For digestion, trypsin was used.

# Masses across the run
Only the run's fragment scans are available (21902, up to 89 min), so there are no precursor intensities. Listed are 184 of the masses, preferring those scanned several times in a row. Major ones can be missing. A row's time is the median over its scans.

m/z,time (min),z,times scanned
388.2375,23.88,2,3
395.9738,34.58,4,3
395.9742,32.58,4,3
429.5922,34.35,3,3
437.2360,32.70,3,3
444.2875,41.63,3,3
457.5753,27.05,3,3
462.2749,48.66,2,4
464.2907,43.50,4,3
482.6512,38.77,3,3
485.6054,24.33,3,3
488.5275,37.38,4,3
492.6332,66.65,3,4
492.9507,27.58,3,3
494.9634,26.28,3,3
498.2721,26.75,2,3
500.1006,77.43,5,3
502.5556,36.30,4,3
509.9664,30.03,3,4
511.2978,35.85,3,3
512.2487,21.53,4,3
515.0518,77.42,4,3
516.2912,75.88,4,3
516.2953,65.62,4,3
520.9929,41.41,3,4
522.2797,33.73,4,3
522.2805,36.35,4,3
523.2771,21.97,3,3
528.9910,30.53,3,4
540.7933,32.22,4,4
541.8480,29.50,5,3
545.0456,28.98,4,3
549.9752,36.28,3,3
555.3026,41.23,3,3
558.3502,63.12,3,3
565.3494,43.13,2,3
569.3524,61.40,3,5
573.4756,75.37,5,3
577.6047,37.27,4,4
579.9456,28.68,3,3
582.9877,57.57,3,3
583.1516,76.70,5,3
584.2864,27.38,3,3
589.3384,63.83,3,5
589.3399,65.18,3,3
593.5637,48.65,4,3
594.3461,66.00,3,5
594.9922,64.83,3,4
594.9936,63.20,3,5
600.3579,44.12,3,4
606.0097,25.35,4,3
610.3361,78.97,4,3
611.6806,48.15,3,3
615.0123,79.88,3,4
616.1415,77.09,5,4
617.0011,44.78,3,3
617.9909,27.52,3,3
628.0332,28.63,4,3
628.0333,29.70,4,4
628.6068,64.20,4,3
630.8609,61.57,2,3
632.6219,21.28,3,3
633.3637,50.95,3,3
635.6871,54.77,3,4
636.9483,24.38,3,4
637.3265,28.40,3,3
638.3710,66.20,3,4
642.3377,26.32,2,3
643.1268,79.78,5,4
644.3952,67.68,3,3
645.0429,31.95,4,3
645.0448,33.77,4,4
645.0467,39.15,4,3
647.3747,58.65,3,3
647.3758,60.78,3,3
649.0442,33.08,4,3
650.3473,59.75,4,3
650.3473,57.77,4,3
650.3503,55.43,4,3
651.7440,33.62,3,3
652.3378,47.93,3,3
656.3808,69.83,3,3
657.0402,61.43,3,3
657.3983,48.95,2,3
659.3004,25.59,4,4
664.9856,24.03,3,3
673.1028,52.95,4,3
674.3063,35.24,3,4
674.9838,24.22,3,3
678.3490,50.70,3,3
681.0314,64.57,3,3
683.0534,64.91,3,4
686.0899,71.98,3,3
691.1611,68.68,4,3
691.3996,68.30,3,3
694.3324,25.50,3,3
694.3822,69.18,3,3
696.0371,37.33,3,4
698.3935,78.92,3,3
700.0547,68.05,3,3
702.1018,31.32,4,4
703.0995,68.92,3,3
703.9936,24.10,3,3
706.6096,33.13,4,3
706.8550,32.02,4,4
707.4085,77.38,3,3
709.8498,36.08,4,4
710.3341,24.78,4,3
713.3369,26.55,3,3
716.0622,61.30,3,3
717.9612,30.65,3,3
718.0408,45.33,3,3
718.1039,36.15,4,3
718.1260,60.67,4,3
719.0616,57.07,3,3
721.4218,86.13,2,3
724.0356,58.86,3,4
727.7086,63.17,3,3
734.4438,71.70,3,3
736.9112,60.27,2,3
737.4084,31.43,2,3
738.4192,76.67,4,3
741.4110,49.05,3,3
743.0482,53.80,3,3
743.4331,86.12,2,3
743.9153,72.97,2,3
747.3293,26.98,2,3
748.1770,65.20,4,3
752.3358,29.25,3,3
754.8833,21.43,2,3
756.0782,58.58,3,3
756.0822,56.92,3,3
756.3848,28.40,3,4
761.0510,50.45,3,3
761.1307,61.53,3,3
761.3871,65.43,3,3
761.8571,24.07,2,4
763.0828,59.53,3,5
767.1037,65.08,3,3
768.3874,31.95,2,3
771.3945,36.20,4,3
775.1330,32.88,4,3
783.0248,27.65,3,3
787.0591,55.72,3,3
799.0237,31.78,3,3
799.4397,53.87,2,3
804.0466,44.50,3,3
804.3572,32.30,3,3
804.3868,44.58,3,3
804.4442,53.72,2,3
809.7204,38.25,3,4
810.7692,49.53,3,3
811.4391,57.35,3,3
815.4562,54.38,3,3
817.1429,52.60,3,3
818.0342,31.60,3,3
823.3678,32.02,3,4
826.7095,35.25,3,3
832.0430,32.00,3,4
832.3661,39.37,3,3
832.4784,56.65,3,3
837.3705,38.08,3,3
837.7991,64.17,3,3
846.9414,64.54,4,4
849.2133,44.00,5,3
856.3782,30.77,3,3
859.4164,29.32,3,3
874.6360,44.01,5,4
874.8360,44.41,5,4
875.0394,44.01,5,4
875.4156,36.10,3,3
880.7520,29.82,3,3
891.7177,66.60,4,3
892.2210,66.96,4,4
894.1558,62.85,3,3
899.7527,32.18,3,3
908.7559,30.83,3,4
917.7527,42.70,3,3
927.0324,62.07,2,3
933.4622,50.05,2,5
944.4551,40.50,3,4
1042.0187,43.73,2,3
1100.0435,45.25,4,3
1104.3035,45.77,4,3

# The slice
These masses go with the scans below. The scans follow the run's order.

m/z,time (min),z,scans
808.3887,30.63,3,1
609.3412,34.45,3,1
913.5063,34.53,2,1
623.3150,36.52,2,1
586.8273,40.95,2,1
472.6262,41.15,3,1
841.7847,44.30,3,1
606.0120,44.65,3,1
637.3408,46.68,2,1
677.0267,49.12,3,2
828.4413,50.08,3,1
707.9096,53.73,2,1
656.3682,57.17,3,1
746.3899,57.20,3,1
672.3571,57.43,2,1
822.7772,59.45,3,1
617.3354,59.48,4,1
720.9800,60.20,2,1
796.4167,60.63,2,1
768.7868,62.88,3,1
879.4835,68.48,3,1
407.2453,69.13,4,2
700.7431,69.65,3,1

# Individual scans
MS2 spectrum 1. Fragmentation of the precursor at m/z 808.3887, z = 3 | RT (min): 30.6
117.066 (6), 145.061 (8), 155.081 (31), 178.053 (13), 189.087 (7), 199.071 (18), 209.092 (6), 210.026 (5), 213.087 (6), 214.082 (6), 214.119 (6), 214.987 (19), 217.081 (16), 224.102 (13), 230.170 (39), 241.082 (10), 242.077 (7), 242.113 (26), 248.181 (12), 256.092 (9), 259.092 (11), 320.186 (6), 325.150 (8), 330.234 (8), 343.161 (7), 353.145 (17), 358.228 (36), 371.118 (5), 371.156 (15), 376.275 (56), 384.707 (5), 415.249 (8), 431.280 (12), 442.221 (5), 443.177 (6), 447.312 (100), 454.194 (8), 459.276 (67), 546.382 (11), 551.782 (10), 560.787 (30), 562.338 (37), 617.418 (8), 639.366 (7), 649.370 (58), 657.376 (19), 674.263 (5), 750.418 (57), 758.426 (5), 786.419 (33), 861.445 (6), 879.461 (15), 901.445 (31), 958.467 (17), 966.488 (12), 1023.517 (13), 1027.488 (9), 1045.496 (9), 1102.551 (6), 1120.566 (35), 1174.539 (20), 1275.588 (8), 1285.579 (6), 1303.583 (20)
ID: [TMT6plex]-QTPTEDGSEEPGSETSDAK[TMT6plex]
Posterior probability: 99%
Labelled peaks: 376.275 [y1] | 447.312 [y2] | 562.338 [y3] | 649.370 [y4] | 750.418 [y5] | 879.461 [y6] | 966.488 [y7] | 1023.517 [y8] | 1120.566 [y9] | 560.787 [y9^2] | 358.228 [b1] | 459.276 [b2] | 657.376 [b4] | 786.419 [b5] | 901.445 [b6] | 958.467 [b7] | 1045.496 [b8] | 1174.539 [b9] | 1303.583 [b10] | 861.445 [y6-H2O] | 1102.551 [y9-H2O] | 551.782 [y9-H2O^2] | 639.366 [b4-H2O] | 1027.488 [b8-H2O] | 1285.579 [b10-H2O] | 330.234 [a1] | 431.280 [a2] | 758.426 [a5] | 1275.588 [a10] | 117.066 [internal GS-CO] | 145.061 [internal GS] | 155.081 [internal PG] | 189.087 [internal TS] | 199.071 [internal SE-H2O] | 217.081 [internal SE] | 224.102 [internal PGS-H2O] | 241.082 [internal EE-H2O] | 242.113 [internal PGS] | 259.092 [internal EE] | 371.156 [internal EPGS] | 443.177 [internal PTED] | 230.170 [tag ion]

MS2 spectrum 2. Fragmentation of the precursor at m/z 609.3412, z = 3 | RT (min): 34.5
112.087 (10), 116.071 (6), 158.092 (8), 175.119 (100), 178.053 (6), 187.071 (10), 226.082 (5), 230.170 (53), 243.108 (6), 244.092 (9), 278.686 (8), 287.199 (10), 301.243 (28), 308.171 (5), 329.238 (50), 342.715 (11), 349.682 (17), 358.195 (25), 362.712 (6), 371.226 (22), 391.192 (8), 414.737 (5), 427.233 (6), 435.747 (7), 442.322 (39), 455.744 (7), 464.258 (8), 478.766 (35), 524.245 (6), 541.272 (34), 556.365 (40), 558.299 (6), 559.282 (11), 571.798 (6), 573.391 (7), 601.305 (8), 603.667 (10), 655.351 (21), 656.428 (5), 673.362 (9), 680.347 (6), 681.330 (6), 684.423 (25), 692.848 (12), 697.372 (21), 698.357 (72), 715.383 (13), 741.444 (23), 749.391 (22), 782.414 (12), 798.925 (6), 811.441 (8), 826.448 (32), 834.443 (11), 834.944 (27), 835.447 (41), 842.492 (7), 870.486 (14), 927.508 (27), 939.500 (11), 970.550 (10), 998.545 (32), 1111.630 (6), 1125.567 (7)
ID: [TMT6plex]-VINQGEGAIPARTDR
Posterior probability: 99%
Labelled peaks: 175.119 [y1] | 391.192 [y3] | 715.383 [y6] | 358.195 [y6^2] | 414.737 [y7^2] | 478.766 [y9^2] | 571.798 [y11^2] | 692.848 [y13^2] | 749.391 [y14^2] | 329.238 [b1] | 442.322 [b2] | 556.365 [b3] | 684.423 [b4] | 741.444 [b5] | 870.486 [b6] | 927.508 [b7] | 998.545 [b8] | 1111.630 [b9] | 826.448 [b14^2] | 158.092 [y1-NH3] | 601.305 [y5-NH3] | 697.372 [y6-H2O] | 698.357 [y6-NH3] | 349.682 [y6-NH3^2] | 811.441 [y7-NH3] | 939.500 [y9-NH3] | 1125.567 [y11-NH3] | 301.243 [a1] | 656.428 [a4] | 842.492 [a6] | 970.550 [a8] | 603.667 [precursor-NH3^3] | 187.071 [internal GE] | 226.082 [internal GEG-H2O] | 243.108 [internal NQ] | 244.092 [internal GEG] | 541.272 [internal PARTD] | 112.087 [immonium R-NH3] | 230.170 [tag ion]

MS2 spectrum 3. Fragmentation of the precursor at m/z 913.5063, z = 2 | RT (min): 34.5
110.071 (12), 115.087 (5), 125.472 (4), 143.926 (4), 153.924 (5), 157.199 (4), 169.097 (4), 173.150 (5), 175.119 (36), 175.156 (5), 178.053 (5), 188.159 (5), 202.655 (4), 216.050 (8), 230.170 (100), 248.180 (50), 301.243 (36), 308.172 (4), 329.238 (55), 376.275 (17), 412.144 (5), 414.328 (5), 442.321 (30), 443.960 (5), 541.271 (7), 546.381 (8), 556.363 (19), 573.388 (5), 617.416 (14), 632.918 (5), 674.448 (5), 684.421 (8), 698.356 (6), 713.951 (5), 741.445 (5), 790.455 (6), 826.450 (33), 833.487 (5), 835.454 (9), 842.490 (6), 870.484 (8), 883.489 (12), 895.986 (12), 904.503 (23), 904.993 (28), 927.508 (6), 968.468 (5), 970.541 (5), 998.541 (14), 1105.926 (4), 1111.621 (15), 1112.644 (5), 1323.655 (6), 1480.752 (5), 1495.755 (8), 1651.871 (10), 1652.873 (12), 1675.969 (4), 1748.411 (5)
Same neutral mass as scan 2, at another charge and at about the same time. Shared peaks include that scan's b4, b5, b6, b7, b8, b9, b14^2 and y1.
ID: [TMT6plex]-VINQGEGAIPARTDR
Posterior probability: 99%
Labelled peaks: 175.119 [y1] | 329.238 [b1] | 442.321 [b2] | 556.363 [b3] | 684.421 [b4] | 741.445 [b5] | 870.484 [b6] | 927.508 [b7] | 998.541 [b8] | 1111.621 [b9] | 1651.871 [b14] | 826.450 [b14^2] | 698.356 [y6-NH3] | 1480.752 [y14-NH3] | 301.243 [a1] | 414.328 [a2] | 842.490 [a6] | 904.503 [precursor-H2O^2] | 904.993 [precursor-NH3^2] | 169.097 [internal PA] | 541.271 [internal PARTD] | 230.170 [tag ion] | 1652.873 [b14 13C]

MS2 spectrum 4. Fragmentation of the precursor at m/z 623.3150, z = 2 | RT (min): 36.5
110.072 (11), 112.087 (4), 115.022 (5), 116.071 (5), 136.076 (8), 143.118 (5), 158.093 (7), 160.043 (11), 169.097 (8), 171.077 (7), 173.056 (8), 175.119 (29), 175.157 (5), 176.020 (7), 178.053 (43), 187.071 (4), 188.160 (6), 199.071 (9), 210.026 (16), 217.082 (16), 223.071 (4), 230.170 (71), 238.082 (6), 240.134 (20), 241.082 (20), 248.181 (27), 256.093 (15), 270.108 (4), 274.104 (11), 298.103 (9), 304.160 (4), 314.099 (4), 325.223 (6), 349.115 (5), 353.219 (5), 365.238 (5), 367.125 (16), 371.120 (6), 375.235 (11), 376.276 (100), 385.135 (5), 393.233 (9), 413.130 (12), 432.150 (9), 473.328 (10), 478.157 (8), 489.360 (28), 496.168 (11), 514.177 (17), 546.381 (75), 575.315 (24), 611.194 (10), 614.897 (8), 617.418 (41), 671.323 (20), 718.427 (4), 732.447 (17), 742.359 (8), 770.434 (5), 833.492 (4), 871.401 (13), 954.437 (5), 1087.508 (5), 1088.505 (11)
ID: [TMT6plex]-YYDAETVR
Posterior probability: 90%
Labelled peaks: 175.119 [y1] | 375.235 [y3] | 575.315 [y5] | 393.233 [b1] | 671.323 [b3] | 742.359 [b4] | 871.401 [b5] | 158.093 [y1-NH3] | 954.437 [b6-H2O] | 365.238 [a1] | 112.087 [immonium R-NH3] | 136.076 [immonium Y] | 230.170 [tag ion]

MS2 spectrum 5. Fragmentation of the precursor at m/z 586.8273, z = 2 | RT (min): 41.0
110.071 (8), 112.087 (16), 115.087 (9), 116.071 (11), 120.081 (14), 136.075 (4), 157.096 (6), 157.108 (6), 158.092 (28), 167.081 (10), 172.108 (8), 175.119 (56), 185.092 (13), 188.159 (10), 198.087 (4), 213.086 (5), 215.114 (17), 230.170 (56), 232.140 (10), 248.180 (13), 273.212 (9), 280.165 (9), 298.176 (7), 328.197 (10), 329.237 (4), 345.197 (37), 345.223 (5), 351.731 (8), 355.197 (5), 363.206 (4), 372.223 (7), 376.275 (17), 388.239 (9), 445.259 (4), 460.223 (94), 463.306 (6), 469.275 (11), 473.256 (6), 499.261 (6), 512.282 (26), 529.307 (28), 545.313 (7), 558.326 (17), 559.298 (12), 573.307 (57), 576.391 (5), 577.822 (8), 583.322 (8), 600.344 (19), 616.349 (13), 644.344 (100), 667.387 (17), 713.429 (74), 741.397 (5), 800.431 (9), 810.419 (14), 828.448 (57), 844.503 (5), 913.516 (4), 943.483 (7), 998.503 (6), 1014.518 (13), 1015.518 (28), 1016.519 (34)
ID: [TMT6plex]-DDLAPSLGR
Posterior probability: 99%
Labelled peaks: 175.119 [y1] | 232.140 [y2] | 345.223 [y3] | 529.307 [y5] | 600.344 [y6] | 713.429 [y7] | 828.448 [y8] | 345.197 [b1] | 460.223 [b2] | 573.307 [b3] | 644.344 [b4] | 741.397 [b5] | 157.108 [y1-H2O] | 158.092 [y1-NH3] | 215.114 [y2-NH3] | 328.197 [y3-NH3] | 512.282 [y5-NH3] | 583.322 [y6-NH3] | 810.419 [b6-H2O] | 545.313 [a3] | 616.349 [a4] | 577.822 [precursor-H2O^2] | 157.096 [internal PS-CO] | 167.081 [internal PS-H2O] | 185.092 [internal PS] | 280.165 [internal PSL-H2O] | 298.176 [internal PSL] | 355.197 [internal PSLG] | 112.087 [immonium R-NH3] | 230.170 [tag ion]

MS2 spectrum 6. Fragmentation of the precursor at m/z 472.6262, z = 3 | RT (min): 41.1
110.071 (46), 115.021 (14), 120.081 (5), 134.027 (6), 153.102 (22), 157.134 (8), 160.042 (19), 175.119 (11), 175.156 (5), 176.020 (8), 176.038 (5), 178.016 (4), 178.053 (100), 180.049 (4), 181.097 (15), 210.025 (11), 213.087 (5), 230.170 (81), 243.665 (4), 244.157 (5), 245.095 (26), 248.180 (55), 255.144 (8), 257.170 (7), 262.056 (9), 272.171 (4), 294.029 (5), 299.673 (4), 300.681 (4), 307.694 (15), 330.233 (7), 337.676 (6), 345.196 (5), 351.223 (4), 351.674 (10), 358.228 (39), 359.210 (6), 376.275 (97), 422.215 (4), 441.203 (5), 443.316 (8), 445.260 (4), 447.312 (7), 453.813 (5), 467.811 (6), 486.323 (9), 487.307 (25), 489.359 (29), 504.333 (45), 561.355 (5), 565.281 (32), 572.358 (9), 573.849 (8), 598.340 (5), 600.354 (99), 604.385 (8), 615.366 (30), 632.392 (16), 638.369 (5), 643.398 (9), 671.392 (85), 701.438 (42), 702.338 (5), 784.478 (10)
ID: [TMT6plex]-QIEALQQK[TMT6plex]
Posterior probability: 99%
Labelled peaks: 376.275 [y1] | 504.333 [y2] | 632.392 [y3] | 358.228 [b1] | 600.354 [b3] | 671.392 [b4] | 784.478 [b5] | 486.323 [y2-H2O] | 487.307 [y2-NH3] | 244.157 [y2-NH3^2] | 615.366 [y3-NH3] | 330.233 [a1] | 443.316 [a2] | 572.358 [a3] | 643.398 [a4] | 230.170 [tag ion]

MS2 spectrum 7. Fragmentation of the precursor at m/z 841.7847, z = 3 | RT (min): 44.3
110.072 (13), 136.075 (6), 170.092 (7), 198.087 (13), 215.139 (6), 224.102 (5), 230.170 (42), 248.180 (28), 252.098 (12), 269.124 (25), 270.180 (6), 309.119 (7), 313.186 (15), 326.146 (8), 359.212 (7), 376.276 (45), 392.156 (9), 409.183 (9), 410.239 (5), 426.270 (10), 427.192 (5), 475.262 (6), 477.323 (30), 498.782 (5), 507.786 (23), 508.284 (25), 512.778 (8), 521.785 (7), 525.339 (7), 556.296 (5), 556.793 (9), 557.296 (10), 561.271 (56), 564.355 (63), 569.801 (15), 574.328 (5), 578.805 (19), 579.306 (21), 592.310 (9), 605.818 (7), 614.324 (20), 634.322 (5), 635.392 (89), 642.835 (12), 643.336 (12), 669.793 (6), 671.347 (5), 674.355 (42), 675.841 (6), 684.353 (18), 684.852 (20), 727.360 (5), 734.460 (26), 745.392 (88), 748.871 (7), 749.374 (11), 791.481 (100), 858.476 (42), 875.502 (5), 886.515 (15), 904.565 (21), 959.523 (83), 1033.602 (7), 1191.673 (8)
ID: [TMT6plex]-ESDLALM[Carbamidomethyl]TNAGTEIGVASTK[TMT6plex]
Posterior probability: 50%
Other possibilities: [TMT6plex]-ESDLALMTNAGTE[Carbamidomethyl]IGVASTK[TMT6plex] [15%]
Same sequence; the site is what is uncertain.
Labelled peaks (top candidate): 376.276 [y1] | 477.323 [y2] | 564.355 [y3] | 635.392 [y4] | 734.460 [y5] | 791.481 [y6] | 904.565 [y7] | 1033.602 [y8] | 1191.673 [y10] | 359.212 [b1] | 561.271 [b3] | 674.355 [b4] | 745.392 [b5] | 858.476 [b6] | 270.180 [internal IGV] | 230.170 [tag ion]

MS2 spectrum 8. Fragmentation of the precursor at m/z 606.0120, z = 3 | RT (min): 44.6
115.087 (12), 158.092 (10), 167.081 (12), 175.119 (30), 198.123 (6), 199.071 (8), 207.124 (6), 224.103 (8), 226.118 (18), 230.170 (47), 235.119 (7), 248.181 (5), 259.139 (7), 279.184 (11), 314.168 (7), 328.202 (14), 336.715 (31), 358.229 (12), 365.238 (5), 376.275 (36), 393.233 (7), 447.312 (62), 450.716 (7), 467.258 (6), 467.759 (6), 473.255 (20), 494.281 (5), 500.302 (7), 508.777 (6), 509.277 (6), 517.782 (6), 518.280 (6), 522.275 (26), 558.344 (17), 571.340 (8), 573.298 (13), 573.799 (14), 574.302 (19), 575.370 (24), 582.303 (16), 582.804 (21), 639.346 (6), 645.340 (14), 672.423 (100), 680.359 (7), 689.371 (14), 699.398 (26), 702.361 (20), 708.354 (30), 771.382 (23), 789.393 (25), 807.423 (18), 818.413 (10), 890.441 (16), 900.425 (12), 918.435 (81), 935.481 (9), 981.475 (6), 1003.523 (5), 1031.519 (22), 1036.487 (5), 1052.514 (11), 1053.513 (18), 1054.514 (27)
ID: [TMT6plex]-QDTAGSELLPQAK[TMT6plex]
Posterior probability: 99%
Labelled peaks: 376.275 [y1] | 447.312 [y2] | 575.370 [y3] | 672.423 [y4] | 336.715 [y4^2] | 358.229 [b1] | 473.255 [b2] | 574.302 [b3] | 645.340 [b4] | 702.361 [b5] | 789.393 [b6] | 918.435 [b7] | 1031.519 [b8] | 558.344 [y3-NH3] | 328.202 [y4-NH3^2] | 771.382 [b6-H2O] | 900.425 [b7-H2O] | 890.441 [a7] | 1003.523 [a8] | 198.123 [internal PQ-CO] | 226.118 [internal PQ] | 230.170 [tag ion]
Probably co-isolated: [TMT6plex]-YEWVQTR, charge 2, m/z 605.82; its peaks: 175.119 [y1] | 522.275 [b2] | 689.371 [y5] | 708.354 [b3] | 807.423 [b4] | 818.413 [y6] | 935.481 [b5]

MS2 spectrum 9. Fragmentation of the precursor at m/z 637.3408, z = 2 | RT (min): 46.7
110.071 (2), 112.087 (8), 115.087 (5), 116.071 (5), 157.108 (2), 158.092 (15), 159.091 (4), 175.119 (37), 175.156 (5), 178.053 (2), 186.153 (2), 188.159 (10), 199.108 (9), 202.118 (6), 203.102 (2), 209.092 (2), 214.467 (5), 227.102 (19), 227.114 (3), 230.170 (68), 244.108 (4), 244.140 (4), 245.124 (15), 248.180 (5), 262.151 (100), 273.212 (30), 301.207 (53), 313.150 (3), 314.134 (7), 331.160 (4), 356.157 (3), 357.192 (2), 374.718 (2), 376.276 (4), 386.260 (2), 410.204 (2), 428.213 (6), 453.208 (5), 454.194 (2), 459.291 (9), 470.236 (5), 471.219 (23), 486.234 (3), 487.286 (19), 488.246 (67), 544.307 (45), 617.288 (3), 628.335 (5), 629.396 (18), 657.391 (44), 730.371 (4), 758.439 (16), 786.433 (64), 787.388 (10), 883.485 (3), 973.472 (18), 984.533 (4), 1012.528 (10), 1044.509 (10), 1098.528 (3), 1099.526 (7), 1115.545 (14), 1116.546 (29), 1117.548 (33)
ID: [TMT6plex]-AWGLEPESR
Posterior probability: 99%
Labelled peaks: 175.119 [y1] | 262.151 [y2] | 488.246 [y4] | 617.288 [y5] | 730.371 [y6] | 787.388 [y7] | 973.472 [y8] | 301.207 [b1] | 487.286 [b2] | 544.307 [b3] | 657.391 [b4] | 786.433 [b5] | 883.485 [b6] | 1012.528 [b7] | 157.108 [y1-H2O] | 158.092 [y1-NH3] | 244.140 [y2-H2O] | 245.124 [y2-NH3] | 470.236 [y4-H2O] | 471.219 [y4-NH3] | 273.212 [a1] | 459.291 [a2] | 629.396 [a4] | 758.439 [a5] | 984.533 [a7] | 628.335 [precursor-H2O^2] | 199.108 [internal EP-CO] | 209.092 [internal EP-H2O] | 227.102 [internal EP] | 244.108 [internal WG] | 314.134 [internal PES] | 357.192 [internal WGL] | 486.234 [internal WGLE] | 112.087 [immonium R-NH3] | 159.091 [immonium W] | 230.170 [tag ion]

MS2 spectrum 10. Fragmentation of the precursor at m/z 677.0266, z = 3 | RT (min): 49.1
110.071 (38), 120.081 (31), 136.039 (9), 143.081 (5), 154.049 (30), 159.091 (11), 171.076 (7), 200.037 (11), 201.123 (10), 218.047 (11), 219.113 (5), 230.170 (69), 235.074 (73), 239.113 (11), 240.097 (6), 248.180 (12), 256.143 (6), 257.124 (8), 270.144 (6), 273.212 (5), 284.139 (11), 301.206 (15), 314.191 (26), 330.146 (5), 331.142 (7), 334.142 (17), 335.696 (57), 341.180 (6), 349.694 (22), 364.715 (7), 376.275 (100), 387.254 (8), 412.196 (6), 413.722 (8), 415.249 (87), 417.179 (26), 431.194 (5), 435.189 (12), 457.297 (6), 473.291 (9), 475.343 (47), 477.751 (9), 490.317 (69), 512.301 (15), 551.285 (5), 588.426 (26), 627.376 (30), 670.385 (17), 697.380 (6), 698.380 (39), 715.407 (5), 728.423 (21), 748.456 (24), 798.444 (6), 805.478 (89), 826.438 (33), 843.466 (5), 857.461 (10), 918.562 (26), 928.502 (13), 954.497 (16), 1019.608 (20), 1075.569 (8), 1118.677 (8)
ID: [TMT6plex]-ANPWQQFAETHNK[TMT6plex]
Posterior probability: 99%
Labelled peaks: 376.275 [y1] | 490.317 [y2] | 627.376 [y3] | 314.191 [y3^2] | 728.423 [y4] | 364.715 [y4^2] | 857.461 [y5] | 928.502 [y6] | 1075.569 [y7] | 301.206 [b1] | 415.249 [b2] | 512.301 [b3] | 698.380 [b4] | 826.438 [b5] | 954.497 [b6] | 473.291 [y2-NH3] | 273.212 [a1] | 387.254 [a2] | 670.385 [a4] | 798.444 [a5] | 219.113 [internal FA] | 239.113 [internal TH] | 256.143 [internal PW-CO] | 257.124 [internal QQ] | 284.139 [internal PW] | 412.196 [internal PWQ] | 110.071 [immonium H] | 120.081 [immonium F] | 159.091 [immonium W] | 230.170 [tag ion]

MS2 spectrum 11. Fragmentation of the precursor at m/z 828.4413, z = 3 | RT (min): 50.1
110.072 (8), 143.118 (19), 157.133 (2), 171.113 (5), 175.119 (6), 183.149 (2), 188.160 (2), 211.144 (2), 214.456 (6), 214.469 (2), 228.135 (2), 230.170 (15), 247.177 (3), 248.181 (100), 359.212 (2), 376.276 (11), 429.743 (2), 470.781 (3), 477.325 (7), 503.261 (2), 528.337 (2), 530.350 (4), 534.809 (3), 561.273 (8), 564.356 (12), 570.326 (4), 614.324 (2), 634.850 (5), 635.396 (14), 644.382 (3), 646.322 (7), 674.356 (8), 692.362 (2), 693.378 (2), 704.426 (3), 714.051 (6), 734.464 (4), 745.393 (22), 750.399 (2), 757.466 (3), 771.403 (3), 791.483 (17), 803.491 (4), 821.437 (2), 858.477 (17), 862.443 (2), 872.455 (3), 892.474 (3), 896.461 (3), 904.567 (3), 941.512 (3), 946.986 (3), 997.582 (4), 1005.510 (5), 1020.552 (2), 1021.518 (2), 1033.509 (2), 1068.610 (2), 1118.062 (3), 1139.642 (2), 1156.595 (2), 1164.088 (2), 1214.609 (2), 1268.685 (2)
ID: [TMT6plex]-ESDLALM[Oxidation]TNAGTEIGVASTK[TMT6plex] selected as M+1
Posterior probability: 99%
Labelled peaks: 376.276 [y1] | 477.325 [y2] | 564.356 [y3] | 635.396 [y4] | 734.464 [y5] | 791.483 [y6] | 904.567 [y7] | 359.212 [b1] | 561.273 [b3] | 674.356 [b4] | 745.393 [b5] | 858.477 [b6] | 1005.510 [b7] | 941.512 [b7-CH4SO] | 228.135 [internal GVA] | 230.170 [tag ion]

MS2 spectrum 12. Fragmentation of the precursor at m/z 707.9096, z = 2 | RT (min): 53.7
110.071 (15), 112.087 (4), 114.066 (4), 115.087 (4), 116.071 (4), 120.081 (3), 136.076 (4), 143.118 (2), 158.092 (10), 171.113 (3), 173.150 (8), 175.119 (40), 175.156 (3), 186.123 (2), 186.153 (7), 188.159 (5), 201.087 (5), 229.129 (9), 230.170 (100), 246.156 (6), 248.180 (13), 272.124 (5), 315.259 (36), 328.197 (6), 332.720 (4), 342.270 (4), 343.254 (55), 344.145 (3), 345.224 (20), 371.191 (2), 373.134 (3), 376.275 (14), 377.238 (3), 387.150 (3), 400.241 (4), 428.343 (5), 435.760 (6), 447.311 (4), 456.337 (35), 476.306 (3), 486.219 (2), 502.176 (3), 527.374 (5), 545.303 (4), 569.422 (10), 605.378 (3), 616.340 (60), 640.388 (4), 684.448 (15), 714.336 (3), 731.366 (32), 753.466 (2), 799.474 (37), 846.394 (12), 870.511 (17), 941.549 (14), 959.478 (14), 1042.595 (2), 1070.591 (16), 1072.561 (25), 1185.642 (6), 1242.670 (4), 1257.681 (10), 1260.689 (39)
ID: [TMT6plex]-IIIDDAAEVAR
Posterior probability: 99%
Labelled peaks: 175.119 [y1] | 246.156 [y2] | 345.224 [y3] | 545.303 [y5] | 616.340 [y6] | 731.366 [y7] | 846.394 [y8] | 959.478 [y9] | 1072.561 [y10] | 343.254 [b1] | 456.337 [b2] | 569.422 [b3] | 684.448 [b4] | 799.474 [b5] | 870.511 [b6] | 941.549 [b7] | 1070.591 [b8] | 158.092 [y1-NH3] | 229.129 [y2-NH3] | 328.197 [y3-NH3] | 714.336 [y7-NH3] | 315.259 [a1] | 428.343 [a2] | 1042.595 [a8] | 143.118 [internal VA-CO] | 171.113 [internal VA] | 201.087 [internal AE] | 272.124 [internal AAE] | 344.145 [internal IDD] | 371.191 [internal AAEV] | 373.134 [internal DDAA] | 387.150 [internal DAAE] | 112.087 [immonium R-NH3] | 230.170 [tag ion]

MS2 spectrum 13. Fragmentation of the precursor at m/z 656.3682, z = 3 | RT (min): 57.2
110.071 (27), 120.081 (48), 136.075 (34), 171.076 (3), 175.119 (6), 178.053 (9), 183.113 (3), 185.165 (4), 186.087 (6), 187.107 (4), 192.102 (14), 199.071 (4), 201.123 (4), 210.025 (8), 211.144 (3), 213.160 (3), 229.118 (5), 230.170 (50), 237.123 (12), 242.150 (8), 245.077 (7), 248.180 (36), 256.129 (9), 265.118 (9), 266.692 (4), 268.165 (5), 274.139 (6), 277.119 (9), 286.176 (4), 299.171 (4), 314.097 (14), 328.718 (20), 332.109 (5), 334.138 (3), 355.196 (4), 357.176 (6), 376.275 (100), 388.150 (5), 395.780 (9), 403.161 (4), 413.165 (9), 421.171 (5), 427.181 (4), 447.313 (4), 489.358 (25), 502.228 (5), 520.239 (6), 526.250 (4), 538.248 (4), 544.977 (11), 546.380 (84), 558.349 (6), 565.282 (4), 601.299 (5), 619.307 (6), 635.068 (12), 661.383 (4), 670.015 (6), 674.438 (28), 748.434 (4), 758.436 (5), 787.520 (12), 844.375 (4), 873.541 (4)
ID: YTSSVVIDESVIQGIK[TMT6plex]
Posterior probability: 90%
Labelled peaks: 376.275 [y1] | 489.358 [y2] | 546.380 [y3] | 674.438 [y4] | 787.520 [y5] | 265.118 [b2] | 538.248 [b5] | 334.138 [b3-H2O] | 421.171 [b4-H2O] | 520.239 [b5-H2O] | 619.307 [b6-H2O] | 237.123 [a2] | 185.165 [internal VI-CO] | 186.087 [internal QG] | 187.107 [internal SV] | 201.123 [internal ID-CO] | 213.160 [internal VI] | 229.118 [internal ID] | 242.150 [internal IQ] | 245.077 [internal DE] | 256.129 [internal SSV-H2O] | 268.165 [internal SVV-H2O] | 274.139 [internal SSV] | 286.176 [internal SVV] | 299.171 [internal IQG] | 314.097 [internal DES-H2O] | 332.109 [internal DES] | 136.075 [immonium Y] | 230.170 [tag ion]

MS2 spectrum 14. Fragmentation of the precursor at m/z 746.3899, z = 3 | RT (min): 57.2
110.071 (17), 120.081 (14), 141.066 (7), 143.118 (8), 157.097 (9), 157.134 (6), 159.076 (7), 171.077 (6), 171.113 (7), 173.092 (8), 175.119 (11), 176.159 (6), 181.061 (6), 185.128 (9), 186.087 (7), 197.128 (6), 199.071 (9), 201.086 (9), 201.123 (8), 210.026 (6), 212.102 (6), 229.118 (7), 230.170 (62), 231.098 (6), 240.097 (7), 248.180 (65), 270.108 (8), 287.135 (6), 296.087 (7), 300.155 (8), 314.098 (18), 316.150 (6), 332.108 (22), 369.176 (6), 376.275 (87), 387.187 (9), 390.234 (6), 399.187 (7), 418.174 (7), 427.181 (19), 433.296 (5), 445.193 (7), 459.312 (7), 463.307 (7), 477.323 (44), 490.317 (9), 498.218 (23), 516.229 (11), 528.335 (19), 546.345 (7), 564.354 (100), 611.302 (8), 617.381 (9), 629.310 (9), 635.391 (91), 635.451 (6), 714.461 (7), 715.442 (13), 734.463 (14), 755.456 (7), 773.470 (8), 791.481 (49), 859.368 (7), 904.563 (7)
ID: ESDLALMTNAGTEIGVASTK[TMT6plex]
Posterior probability: 99%
Labelled peaks: 376.275 [y1] | 477.323 [y2] | 564.354 [y3] | 635.391 [y4] | 734.463 [y5] | 791.481 [y6] | 904.563 [y7] | 332.108 [b3] | 445.193 [b4] | 516.229 [b5] | 629.310 [b6] | 459.312 [y2-H2O] | 546.345 [y3-H2O] | 617.381 [y4-H2O] | 773.470 [y6-H2O] | 199.071 [b2-H2O] | 314.098 [b3-H2O] | 427.181 [b4-H2O] | 498.218 [b5-H2O] | 611.302 [b6-H2O] | 141.066 [internal GT-H2O] | 143.118 [internal IG-CO] | 157.097 [internal GV] | 157.134 [internal LA-CO] | 159.076 [internal GT] | 171.113 [internal IG] | 185.128 [internal LA] | 186.087 [internal NA] | 201.123 [internal DL-CO] | 229.118 [internal DL] | 231.098 [internal TE] | 287.135 [internal TNA] | 300.155 [internal DLA] | 316.150 [internal SDL] | 387.187 [internal SDLA] | 418.174 [internal MTNA] | 230.170 [tag ion]

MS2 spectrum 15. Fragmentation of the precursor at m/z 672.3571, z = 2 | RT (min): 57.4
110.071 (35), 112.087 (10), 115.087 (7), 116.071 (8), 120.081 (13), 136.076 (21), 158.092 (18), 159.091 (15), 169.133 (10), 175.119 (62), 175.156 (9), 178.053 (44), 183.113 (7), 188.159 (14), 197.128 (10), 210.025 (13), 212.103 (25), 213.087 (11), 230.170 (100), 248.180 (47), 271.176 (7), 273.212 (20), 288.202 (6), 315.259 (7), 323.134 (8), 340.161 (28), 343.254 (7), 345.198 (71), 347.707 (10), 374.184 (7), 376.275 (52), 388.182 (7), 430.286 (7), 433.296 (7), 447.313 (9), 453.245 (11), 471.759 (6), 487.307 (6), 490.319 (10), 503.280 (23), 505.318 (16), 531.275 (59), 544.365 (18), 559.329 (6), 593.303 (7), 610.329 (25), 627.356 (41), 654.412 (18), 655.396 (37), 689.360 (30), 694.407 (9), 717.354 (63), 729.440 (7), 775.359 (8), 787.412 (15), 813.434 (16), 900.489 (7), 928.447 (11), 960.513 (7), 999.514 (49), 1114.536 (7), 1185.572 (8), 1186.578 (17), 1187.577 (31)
ID: [TMT6plex]-DWWPNQLR
Posterior probability: 99%
Labelled peaks: 175.119 [y1] | 288.202 [y2] | 627.356 [y5] | 813.434 [y6] | 999.514 [y7] | 345.198 [b1] | 531.275 [b2] | 717.354 [b3] | 928.447 [b5] | 158.092 [y1-NH3] | 271.176 [y2-NH3] | 610.329 [y5-NH3] | 503.280 [a2] | 689.360 [a3] | 340.161 [internal PNQ] | 453.245 [internal PNQL] | 112.087 [immonium R-NH3] | 159.091 [immonium W] | 230.170 [tag ion]

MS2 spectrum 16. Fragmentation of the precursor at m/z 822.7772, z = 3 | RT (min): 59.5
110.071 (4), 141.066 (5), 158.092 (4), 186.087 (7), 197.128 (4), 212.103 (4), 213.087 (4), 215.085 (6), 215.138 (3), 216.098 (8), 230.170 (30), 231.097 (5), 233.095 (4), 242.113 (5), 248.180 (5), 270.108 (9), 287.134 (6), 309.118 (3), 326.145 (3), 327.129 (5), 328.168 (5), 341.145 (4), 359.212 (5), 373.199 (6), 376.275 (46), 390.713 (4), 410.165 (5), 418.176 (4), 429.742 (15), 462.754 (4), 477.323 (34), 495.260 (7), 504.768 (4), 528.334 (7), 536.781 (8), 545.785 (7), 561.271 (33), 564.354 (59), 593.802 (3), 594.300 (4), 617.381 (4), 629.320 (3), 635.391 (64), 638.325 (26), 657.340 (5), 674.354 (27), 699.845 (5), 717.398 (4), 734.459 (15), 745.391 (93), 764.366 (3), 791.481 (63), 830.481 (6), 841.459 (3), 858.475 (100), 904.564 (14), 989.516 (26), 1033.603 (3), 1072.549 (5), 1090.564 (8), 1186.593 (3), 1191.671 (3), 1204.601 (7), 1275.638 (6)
Compared with scan 14, the neutral mass is about 229.16 Da heavier. Shared peaks include scan 14's y1, y2, y3, y4, y5, y6 and y7. Shifted by that mass: that scan's b3 to 561.271, b4 to 674.354, b5 to 745.391, b6 to 858.475.
ID: [TMT6plex]-ESDLALMTNAGTEIGVASTK[TMT6plex]
Posterior probability: 99%
Labelled peaks: 376.275 [y1] | 477.323 [y2] | 564.354 [y3] | 635.391 [y4] | 734.459 [y5] | 791.481 [y6] | 904.564 [y7] | 1033.603 [y8] | 1191.671 [y10] | 359.212 [b1] | 561.271 [b3] | 674.354 [b4] | 745.391 [b5] | 858.475 [b6] | 989.516 [b7] | 1090.564 [b8] | 1204.601 [b9] | 1275.638 [b10] | 617.381 [y4-H2O] | 1072.549 [b8-H2O] | 1186.593 [b9-H2O] | 717.398 [a5] | 830.481 [a6] | 158.092 [internal NA-CO] | 186.087 [internal NA] | 213.087 [internal TE-H2O] | 215.085 [internal MT-H2O] | 216.098 [internal TN] | 231.097 [internal TE] | 233.095 [internal MT] | 287.134 [internal TNA] | 418.176 [internal MTNA] | 230.170 [tag ion]

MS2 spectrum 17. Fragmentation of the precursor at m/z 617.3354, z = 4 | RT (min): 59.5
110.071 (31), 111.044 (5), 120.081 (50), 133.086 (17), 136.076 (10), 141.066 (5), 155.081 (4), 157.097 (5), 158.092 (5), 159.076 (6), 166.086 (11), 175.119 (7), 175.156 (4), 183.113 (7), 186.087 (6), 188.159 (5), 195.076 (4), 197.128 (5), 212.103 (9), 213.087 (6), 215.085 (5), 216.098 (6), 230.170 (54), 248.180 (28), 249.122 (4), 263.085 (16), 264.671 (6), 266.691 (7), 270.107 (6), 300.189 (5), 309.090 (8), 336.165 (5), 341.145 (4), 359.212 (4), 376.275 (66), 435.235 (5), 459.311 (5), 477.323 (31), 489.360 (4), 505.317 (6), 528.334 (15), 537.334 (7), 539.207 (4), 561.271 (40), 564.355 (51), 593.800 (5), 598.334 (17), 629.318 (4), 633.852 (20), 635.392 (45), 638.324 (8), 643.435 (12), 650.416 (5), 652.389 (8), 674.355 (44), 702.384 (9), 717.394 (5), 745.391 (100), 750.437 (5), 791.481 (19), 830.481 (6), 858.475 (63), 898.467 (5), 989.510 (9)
The same neutral mass as scan 16, at another charge and at about the same time. Shared peaks include that scan's b5, b6, b7, y1, y2, y3, y4 and y6.
ID: [TMT6plex]-ESDLALMTNAGTEIGVASTK[TMT6plex]
Posterior probability: 99%
Labelled peaks: 376.275 [y1] | 477.323 [y2] | 564.355 [y3] | 635.392 [y4] | 791.481 [y6] | 359.212 [b1] | 561.271 [b3] | 674.355 [b4] | 745.391 [b5] | 858.475 [b6] | 989.510 [b7] | 459.311 [y2-H2O] | 717.394 [a5] | 830.481 [a6] | 141.066 [internal GT-H2O] | 157.097 [internal GV] | 158.092 [internal NA-CO] | 159.076 [internal GT] | 186.087 [internal NA] | 216.098 [internal TN] | 230.170 [tag ion]

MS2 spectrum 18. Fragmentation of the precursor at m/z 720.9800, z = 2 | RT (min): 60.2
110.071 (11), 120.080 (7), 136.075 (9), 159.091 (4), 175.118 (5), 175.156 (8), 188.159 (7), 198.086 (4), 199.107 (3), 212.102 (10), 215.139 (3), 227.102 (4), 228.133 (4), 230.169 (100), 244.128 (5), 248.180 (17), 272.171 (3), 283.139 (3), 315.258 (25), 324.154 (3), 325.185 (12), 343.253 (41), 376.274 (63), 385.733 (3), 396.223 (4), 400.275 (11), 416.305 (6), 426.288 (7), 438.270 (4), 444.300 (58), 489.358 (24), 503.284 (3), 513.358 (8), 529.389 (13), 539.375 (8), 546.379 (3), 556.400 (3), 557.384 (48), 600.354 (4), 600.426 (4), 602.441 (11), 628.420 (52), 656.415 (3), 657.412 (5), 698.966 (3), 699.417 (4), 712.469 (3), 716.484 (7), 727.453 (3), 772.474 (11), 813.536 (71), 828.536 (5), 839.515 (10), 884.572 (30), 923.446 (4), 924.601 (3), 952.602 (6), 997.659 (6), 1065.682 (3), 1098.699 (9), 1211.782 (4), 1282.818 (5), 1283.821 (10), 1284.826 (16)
ID: [TMT6plex]-LTIAPNLLK[TMT6plex]
Posterior probability: 99%
Labelled peaks: 376.274 [y1] | 489.358 [y2] | 602.441 [y3] | 716.484 [y4] | 813.536 [y5] | 884.572 [y6] | 997.659 [y7] | 1098.699 [y8] | 343.253 [b1] | 444.300 [b2] | 557.384 [b3] | 628.420 [b4] | 839.515 [b6] | 952.602 [b7] | 1065.682 [b8] | 426.288 [b2-H2O] | 539.375 [b3-H2O] | 315.258 [a1] | 416.305 [a2] | 529.389 [a3] | 600.426 [a4] | 924.601 [a7] | 712.469 [precursor-NH3^2] | 212.102 [internal PN] | 215.139 [internal TI] | 228.133 [internal NL] | 283.139 [internal APN] | 325.185 [internal PNL] | 396.223 [internal IAPN] | 438.270 [internal PNLL] | 230.169 [tag ion]

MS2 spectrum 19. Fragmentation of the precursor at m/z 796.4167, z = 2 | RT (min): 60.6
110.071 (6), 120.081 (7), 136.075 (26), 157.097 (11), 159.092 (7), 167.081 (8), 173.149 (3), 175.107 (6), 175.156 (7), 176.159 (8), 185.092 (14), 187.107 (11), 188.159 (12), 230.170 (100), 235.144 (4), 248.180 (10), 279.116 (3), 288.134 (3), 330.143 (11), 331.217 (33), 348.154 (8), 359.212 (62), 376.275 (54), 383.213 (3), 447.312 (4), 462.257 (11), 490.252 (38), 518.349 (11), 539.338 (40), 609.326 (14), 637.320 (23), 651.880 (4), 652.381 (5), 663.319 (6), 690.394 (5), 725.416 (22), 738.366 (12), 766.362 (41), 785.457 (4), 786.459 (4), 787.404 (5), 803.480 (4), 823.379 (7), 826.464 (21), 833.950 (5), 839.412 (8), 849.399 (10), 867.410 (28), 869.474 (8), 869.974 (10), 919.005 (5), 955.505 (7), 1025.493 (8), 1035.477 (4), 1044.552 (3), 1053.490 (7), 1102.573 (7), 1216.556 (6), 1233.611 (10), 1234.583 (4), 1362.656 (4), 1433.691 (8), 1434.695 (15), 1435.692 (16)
ID: [TMT6plex]-EMFETWYK[TMT6plex]
Posterior probability: 99%
Labelled peaks: 376.275 [y1] | 539.338 [y2] | 725.416 [y3] | 826.464 [y4] | 955.505 [y5] | 1102.573 [y6] | 1233.611 [y7] | 359.212 [b1] | 490.252 [b2] | 637.320 [b3] | 766.362 [b4] | 867.410 [b5] | 1053.490 [b6] | 1216.556 [b7] | 849.399 [b5-H2O] | 1035.477 [b6-H2O] | 331.217 [a1] | 462.257 [a2] | 609.326 [a3] | 738.366 [a4] | 839.412 [a5] | 1025.493 [a6] | 787.404 [precursor-H2O^2] | 279.116 [internal MF] | 288.134 [internal TW] | 120.081 [immonium F] | 136.075 [immonium Y] | 159.092 [immonium W] | 230.170 [tag ion]

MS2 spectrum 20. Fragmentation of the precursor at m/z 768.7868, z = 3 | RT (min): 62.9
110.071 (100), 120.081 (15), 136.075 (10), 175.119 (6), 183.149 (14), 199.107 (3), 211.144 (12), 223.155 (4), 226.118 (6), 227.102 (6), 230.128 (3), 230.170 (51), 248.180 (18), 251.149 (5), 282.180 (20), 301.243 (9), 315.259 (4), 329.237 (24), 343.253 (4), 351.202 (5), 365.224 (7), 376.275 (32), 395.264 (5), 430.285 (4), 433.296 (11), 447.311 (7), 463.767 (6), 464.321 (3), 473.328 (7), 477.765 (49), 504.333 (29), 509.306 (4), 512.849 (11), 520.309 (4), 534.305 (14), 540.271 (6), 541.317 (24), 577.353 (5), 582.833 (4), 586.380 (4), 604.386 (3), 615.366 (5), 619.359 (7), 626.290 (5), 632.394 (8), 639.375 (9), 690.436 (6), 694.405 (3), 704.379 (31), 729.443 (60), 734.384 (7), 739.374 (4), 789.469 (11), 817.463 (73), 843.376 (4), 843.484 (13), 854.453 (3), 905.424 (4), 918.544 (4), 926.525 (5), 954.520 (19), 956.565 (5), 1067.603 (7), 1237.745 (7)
ID: [TMT6plex]-VPDYIHLPLALNPQGAK[TMT6plex]
Posterior probability: 99%
Labelled peaks: 376.275 [y1] | 447.311 [y2] | 504.333 [y3] | 632.394 [y4] | 729.443 [y5] | 365.224 [y5^2] | 843.484 [y6] | 956.565 [y7] | 1237.745 [y10] | 329.237 [b1] | 541.317 [b3] | 704.379 [b4] | 817.463 [b5] | 954.520 [b6] | 477.765 [b6^2] | 1067.603 [b7] | 534.305 [b7^2] | 582.833 [b8^2] | 639.375 [b9^2] | 430.285 [y2-NH3] | 615.366 [y4-NH3] | 301.243 [a1] | 789.469 [a5] | 926.525 [a6] | 183.149 [internal LP-CO] | 211.144 [internal LP] | 223.155 [internal IH-CO] | 226.118 [internal PQ] | 251.149 [internal IH] | 282.180 [internal PLA] | 395.264 [internal LPLA] | 509.306 [internal PLALN] | 626.290 [internal PDYIH] | 739.374 [internal PDYIHL] | 110.071 [immonium H] | 136.075 [immonium Y] | 230.170 [tag ion]

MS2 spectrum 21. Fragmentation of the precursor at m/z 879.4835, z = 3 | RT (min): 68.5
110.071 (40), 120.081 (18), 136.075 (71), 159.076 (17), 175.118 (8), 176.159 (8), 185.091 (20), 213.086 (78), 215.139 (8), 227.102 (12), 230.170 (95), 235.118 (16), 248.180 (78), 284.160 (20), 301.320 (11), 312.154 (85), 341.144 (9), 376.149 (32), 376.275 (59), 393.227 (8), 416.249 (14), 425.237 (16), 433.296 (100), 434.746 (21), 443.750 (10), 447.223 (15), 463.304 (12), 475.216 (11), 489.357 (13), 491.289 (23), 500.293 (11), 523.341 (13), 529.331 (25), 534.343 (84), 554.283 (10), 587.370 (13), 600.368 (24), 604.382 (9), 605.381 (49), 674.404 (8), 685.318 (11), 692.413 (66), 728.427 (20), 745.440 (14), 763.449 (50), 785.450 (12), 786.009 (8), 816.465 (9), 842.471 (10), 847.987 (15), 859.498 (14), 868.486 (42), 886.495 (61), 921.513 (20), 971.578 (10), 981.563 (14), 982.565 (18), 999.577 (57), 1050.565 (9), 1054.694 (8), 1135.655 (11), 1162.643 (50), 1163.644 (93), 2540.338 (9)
ID: [TMT6plex]-WLAQGTIYPDVIESAASATGK[TMT6plex]
Posterior probability: 99%
Labelled peaks: 376.275 [y1] | 433.296 [y2] | 534.343 [y3] | 605.381 [y4] | 692.413 [y5] | 763.449 [y6] | 921.513 [y8] | 1050.565 [y9] | 1163.644 [y10] | 416.249 [b1] | 529.331 [b2] | 600.368 [b3] | 728.427 [b4] | 785.450 [b5] | 886.495 [b6] | 999.577 [b7] | 1162.643 [b8] | 587.370 [y4-H2O] | 674.404 [y5-H2O] | 745.440 [y6-H2O] | 868.486 [b6-H2O] | 981.563 [b7-H2O] | 159.076 [internal GT] | 185.091 [internal PD-CO] | 213.086 [internal PD] | 215.139 [internal TI] | 312.154 [internal PDV] | 376.149 [internal YPD] | 425.237 [internal PDVI] | 475.216 [internal YPDV] | 554.283 [internal PDVIE] | 136.075 [immonium Y] | 230.170 [tag ion] | 982.565 [b7-H2O 13C]

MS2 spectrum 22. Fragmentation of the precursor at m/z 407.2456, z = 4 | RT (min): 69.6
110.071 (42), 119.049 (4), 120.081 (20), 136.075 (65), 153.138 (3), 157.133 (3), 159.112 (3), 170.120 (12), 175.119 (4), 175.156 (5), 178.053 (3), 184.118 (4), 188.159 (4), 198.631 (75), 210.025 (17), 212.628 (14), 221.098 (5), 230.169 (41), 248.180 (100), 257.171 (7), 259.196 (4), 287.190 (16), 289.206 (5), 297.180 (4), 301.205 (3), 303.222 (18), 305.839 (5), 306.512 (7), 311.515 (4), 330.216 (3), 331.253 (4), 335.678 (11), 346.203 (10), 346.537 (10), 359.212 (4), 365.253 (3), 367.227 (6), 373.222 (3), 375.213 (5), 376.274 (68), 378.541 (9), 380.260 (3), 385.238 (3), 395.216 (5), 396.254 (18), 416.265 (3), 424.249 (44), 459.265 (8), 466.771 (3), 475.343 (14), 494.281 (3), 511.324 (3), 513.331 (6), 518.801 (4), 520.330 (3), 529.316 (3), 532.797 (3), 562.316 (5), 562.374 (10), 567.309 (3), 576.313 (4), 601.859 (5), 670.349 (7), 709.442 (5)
ID: unassigned

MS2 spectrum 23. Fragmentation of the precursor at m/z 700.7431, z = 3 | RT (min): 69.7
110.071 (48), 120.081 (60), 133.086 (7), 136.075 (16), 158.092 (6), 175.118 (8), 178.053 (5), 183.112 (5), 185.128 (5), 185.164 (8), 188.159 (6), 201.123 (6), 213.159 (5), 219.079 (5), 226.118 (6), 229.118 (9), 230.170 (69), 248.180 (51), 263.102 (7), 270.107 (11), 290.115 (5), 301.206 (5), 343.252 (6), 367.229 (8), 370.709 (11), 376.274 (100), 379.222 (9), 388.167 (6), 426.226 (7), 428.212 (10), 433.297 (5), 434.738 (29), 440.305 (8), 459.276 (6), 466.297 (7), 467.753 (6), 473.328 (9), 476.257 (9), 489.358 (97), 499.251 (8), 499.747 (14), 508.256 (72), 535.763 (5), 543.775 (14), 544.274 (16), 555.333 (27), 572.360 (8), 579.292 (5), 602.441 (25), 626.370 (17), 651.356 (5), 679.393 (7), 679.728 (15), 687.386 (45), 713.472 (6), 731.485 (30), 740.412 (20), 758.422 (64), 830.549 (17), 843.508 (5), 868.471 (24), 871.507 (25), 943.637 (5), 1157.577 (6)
ID: [TMT6plex]-PLDANQM[Oxidation]AALVELLK[TMT6plex]
Posterior probability: 99%
Labelled peaks: 376.274 [y1] | 489.358 [y2] | 602.441 [y3] | 731.485 [y4] | 830.549 [y5] | 943.637 [y6] | 440.305 [b2] | 555.333 [b3] | 626.370 [b4] | 740.412 [b5] | 868.471 [b6] | 1157.577 [b9] | 713.472 [y4-H2O] | 290.115 [internal M[Oxidation]AA] | 230.170 [tag ion]

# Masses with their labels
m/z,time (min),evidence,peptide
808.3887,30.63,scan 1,[TMT6plex]-QTPTEDGSEEPGSETSDAK[TMT6plex]
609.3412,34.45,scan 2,[TMT6plex]-VINQGEGAIPARTDR
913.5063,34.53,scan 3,[TMT6plex]-VINQGEGAIPARTDR
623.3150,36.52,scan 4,[TMT6plex]-YYDAETVR
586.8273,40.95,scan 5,[TMT6plex]-DDLAPSLGR
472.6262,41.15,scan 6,[TMT6plex]-QIEALQQK[TMT6plex]
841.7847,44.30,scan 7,[TMT6plex]-ESDLALM[Carbamidomethyl]TNAGTEIGVASTK[TMT6plex] (uncertain)
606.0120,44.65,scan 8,[TMT6plex]-QDTAGSELLPQAK[TMT6plex]
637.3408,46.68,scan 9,[TMT6plex]-AWGLEPESR
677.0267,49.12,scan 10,[TMT6plex]-ANPWQQFAETHNK[TMT6plex]
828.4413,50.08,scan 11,[TMT6plex]-ESDLALM[Oxidation]TNAGTEIGVASTK[TMT6plex] selected as M+1
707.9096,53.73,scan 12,[TMT6plex]-IIIDDAAEVAR
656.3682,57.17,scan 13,YTSSVVIDESVIQGIK[TMT6plex]
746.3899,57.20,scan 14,ESDLALMTNAGTEIGVASTK[TMT6plex]
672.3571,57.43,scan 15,[TMT6plex]-DWWPNQLR
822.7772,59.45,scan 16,[TMT6plex]-ESDLALMTNAGTEIGVASTK[TMT6plex]
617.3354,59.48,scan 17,[TMT6plex]-ESDLALMTNAGTEIGVASTK[TMT6plex]
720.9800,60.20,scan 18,[TMT6plex]-LTIAPNLLK[TMT6plex]
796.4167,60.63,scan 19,[TMT6plex]-EMFETWYK[TMT6plex]
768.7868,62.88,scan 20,[TMT6plex]-VPDYIHLPLALNPQGAK[TMT6plex]
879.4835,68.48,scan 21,[TMT6plex]-WLAQGTIYPDVIESAASATGK[TMT6plex]
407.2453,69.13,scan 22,unlabelled
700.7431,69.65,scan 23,[TMT6plex]-PLDANQM[Oxidation]AALVELLK[TMT6plex]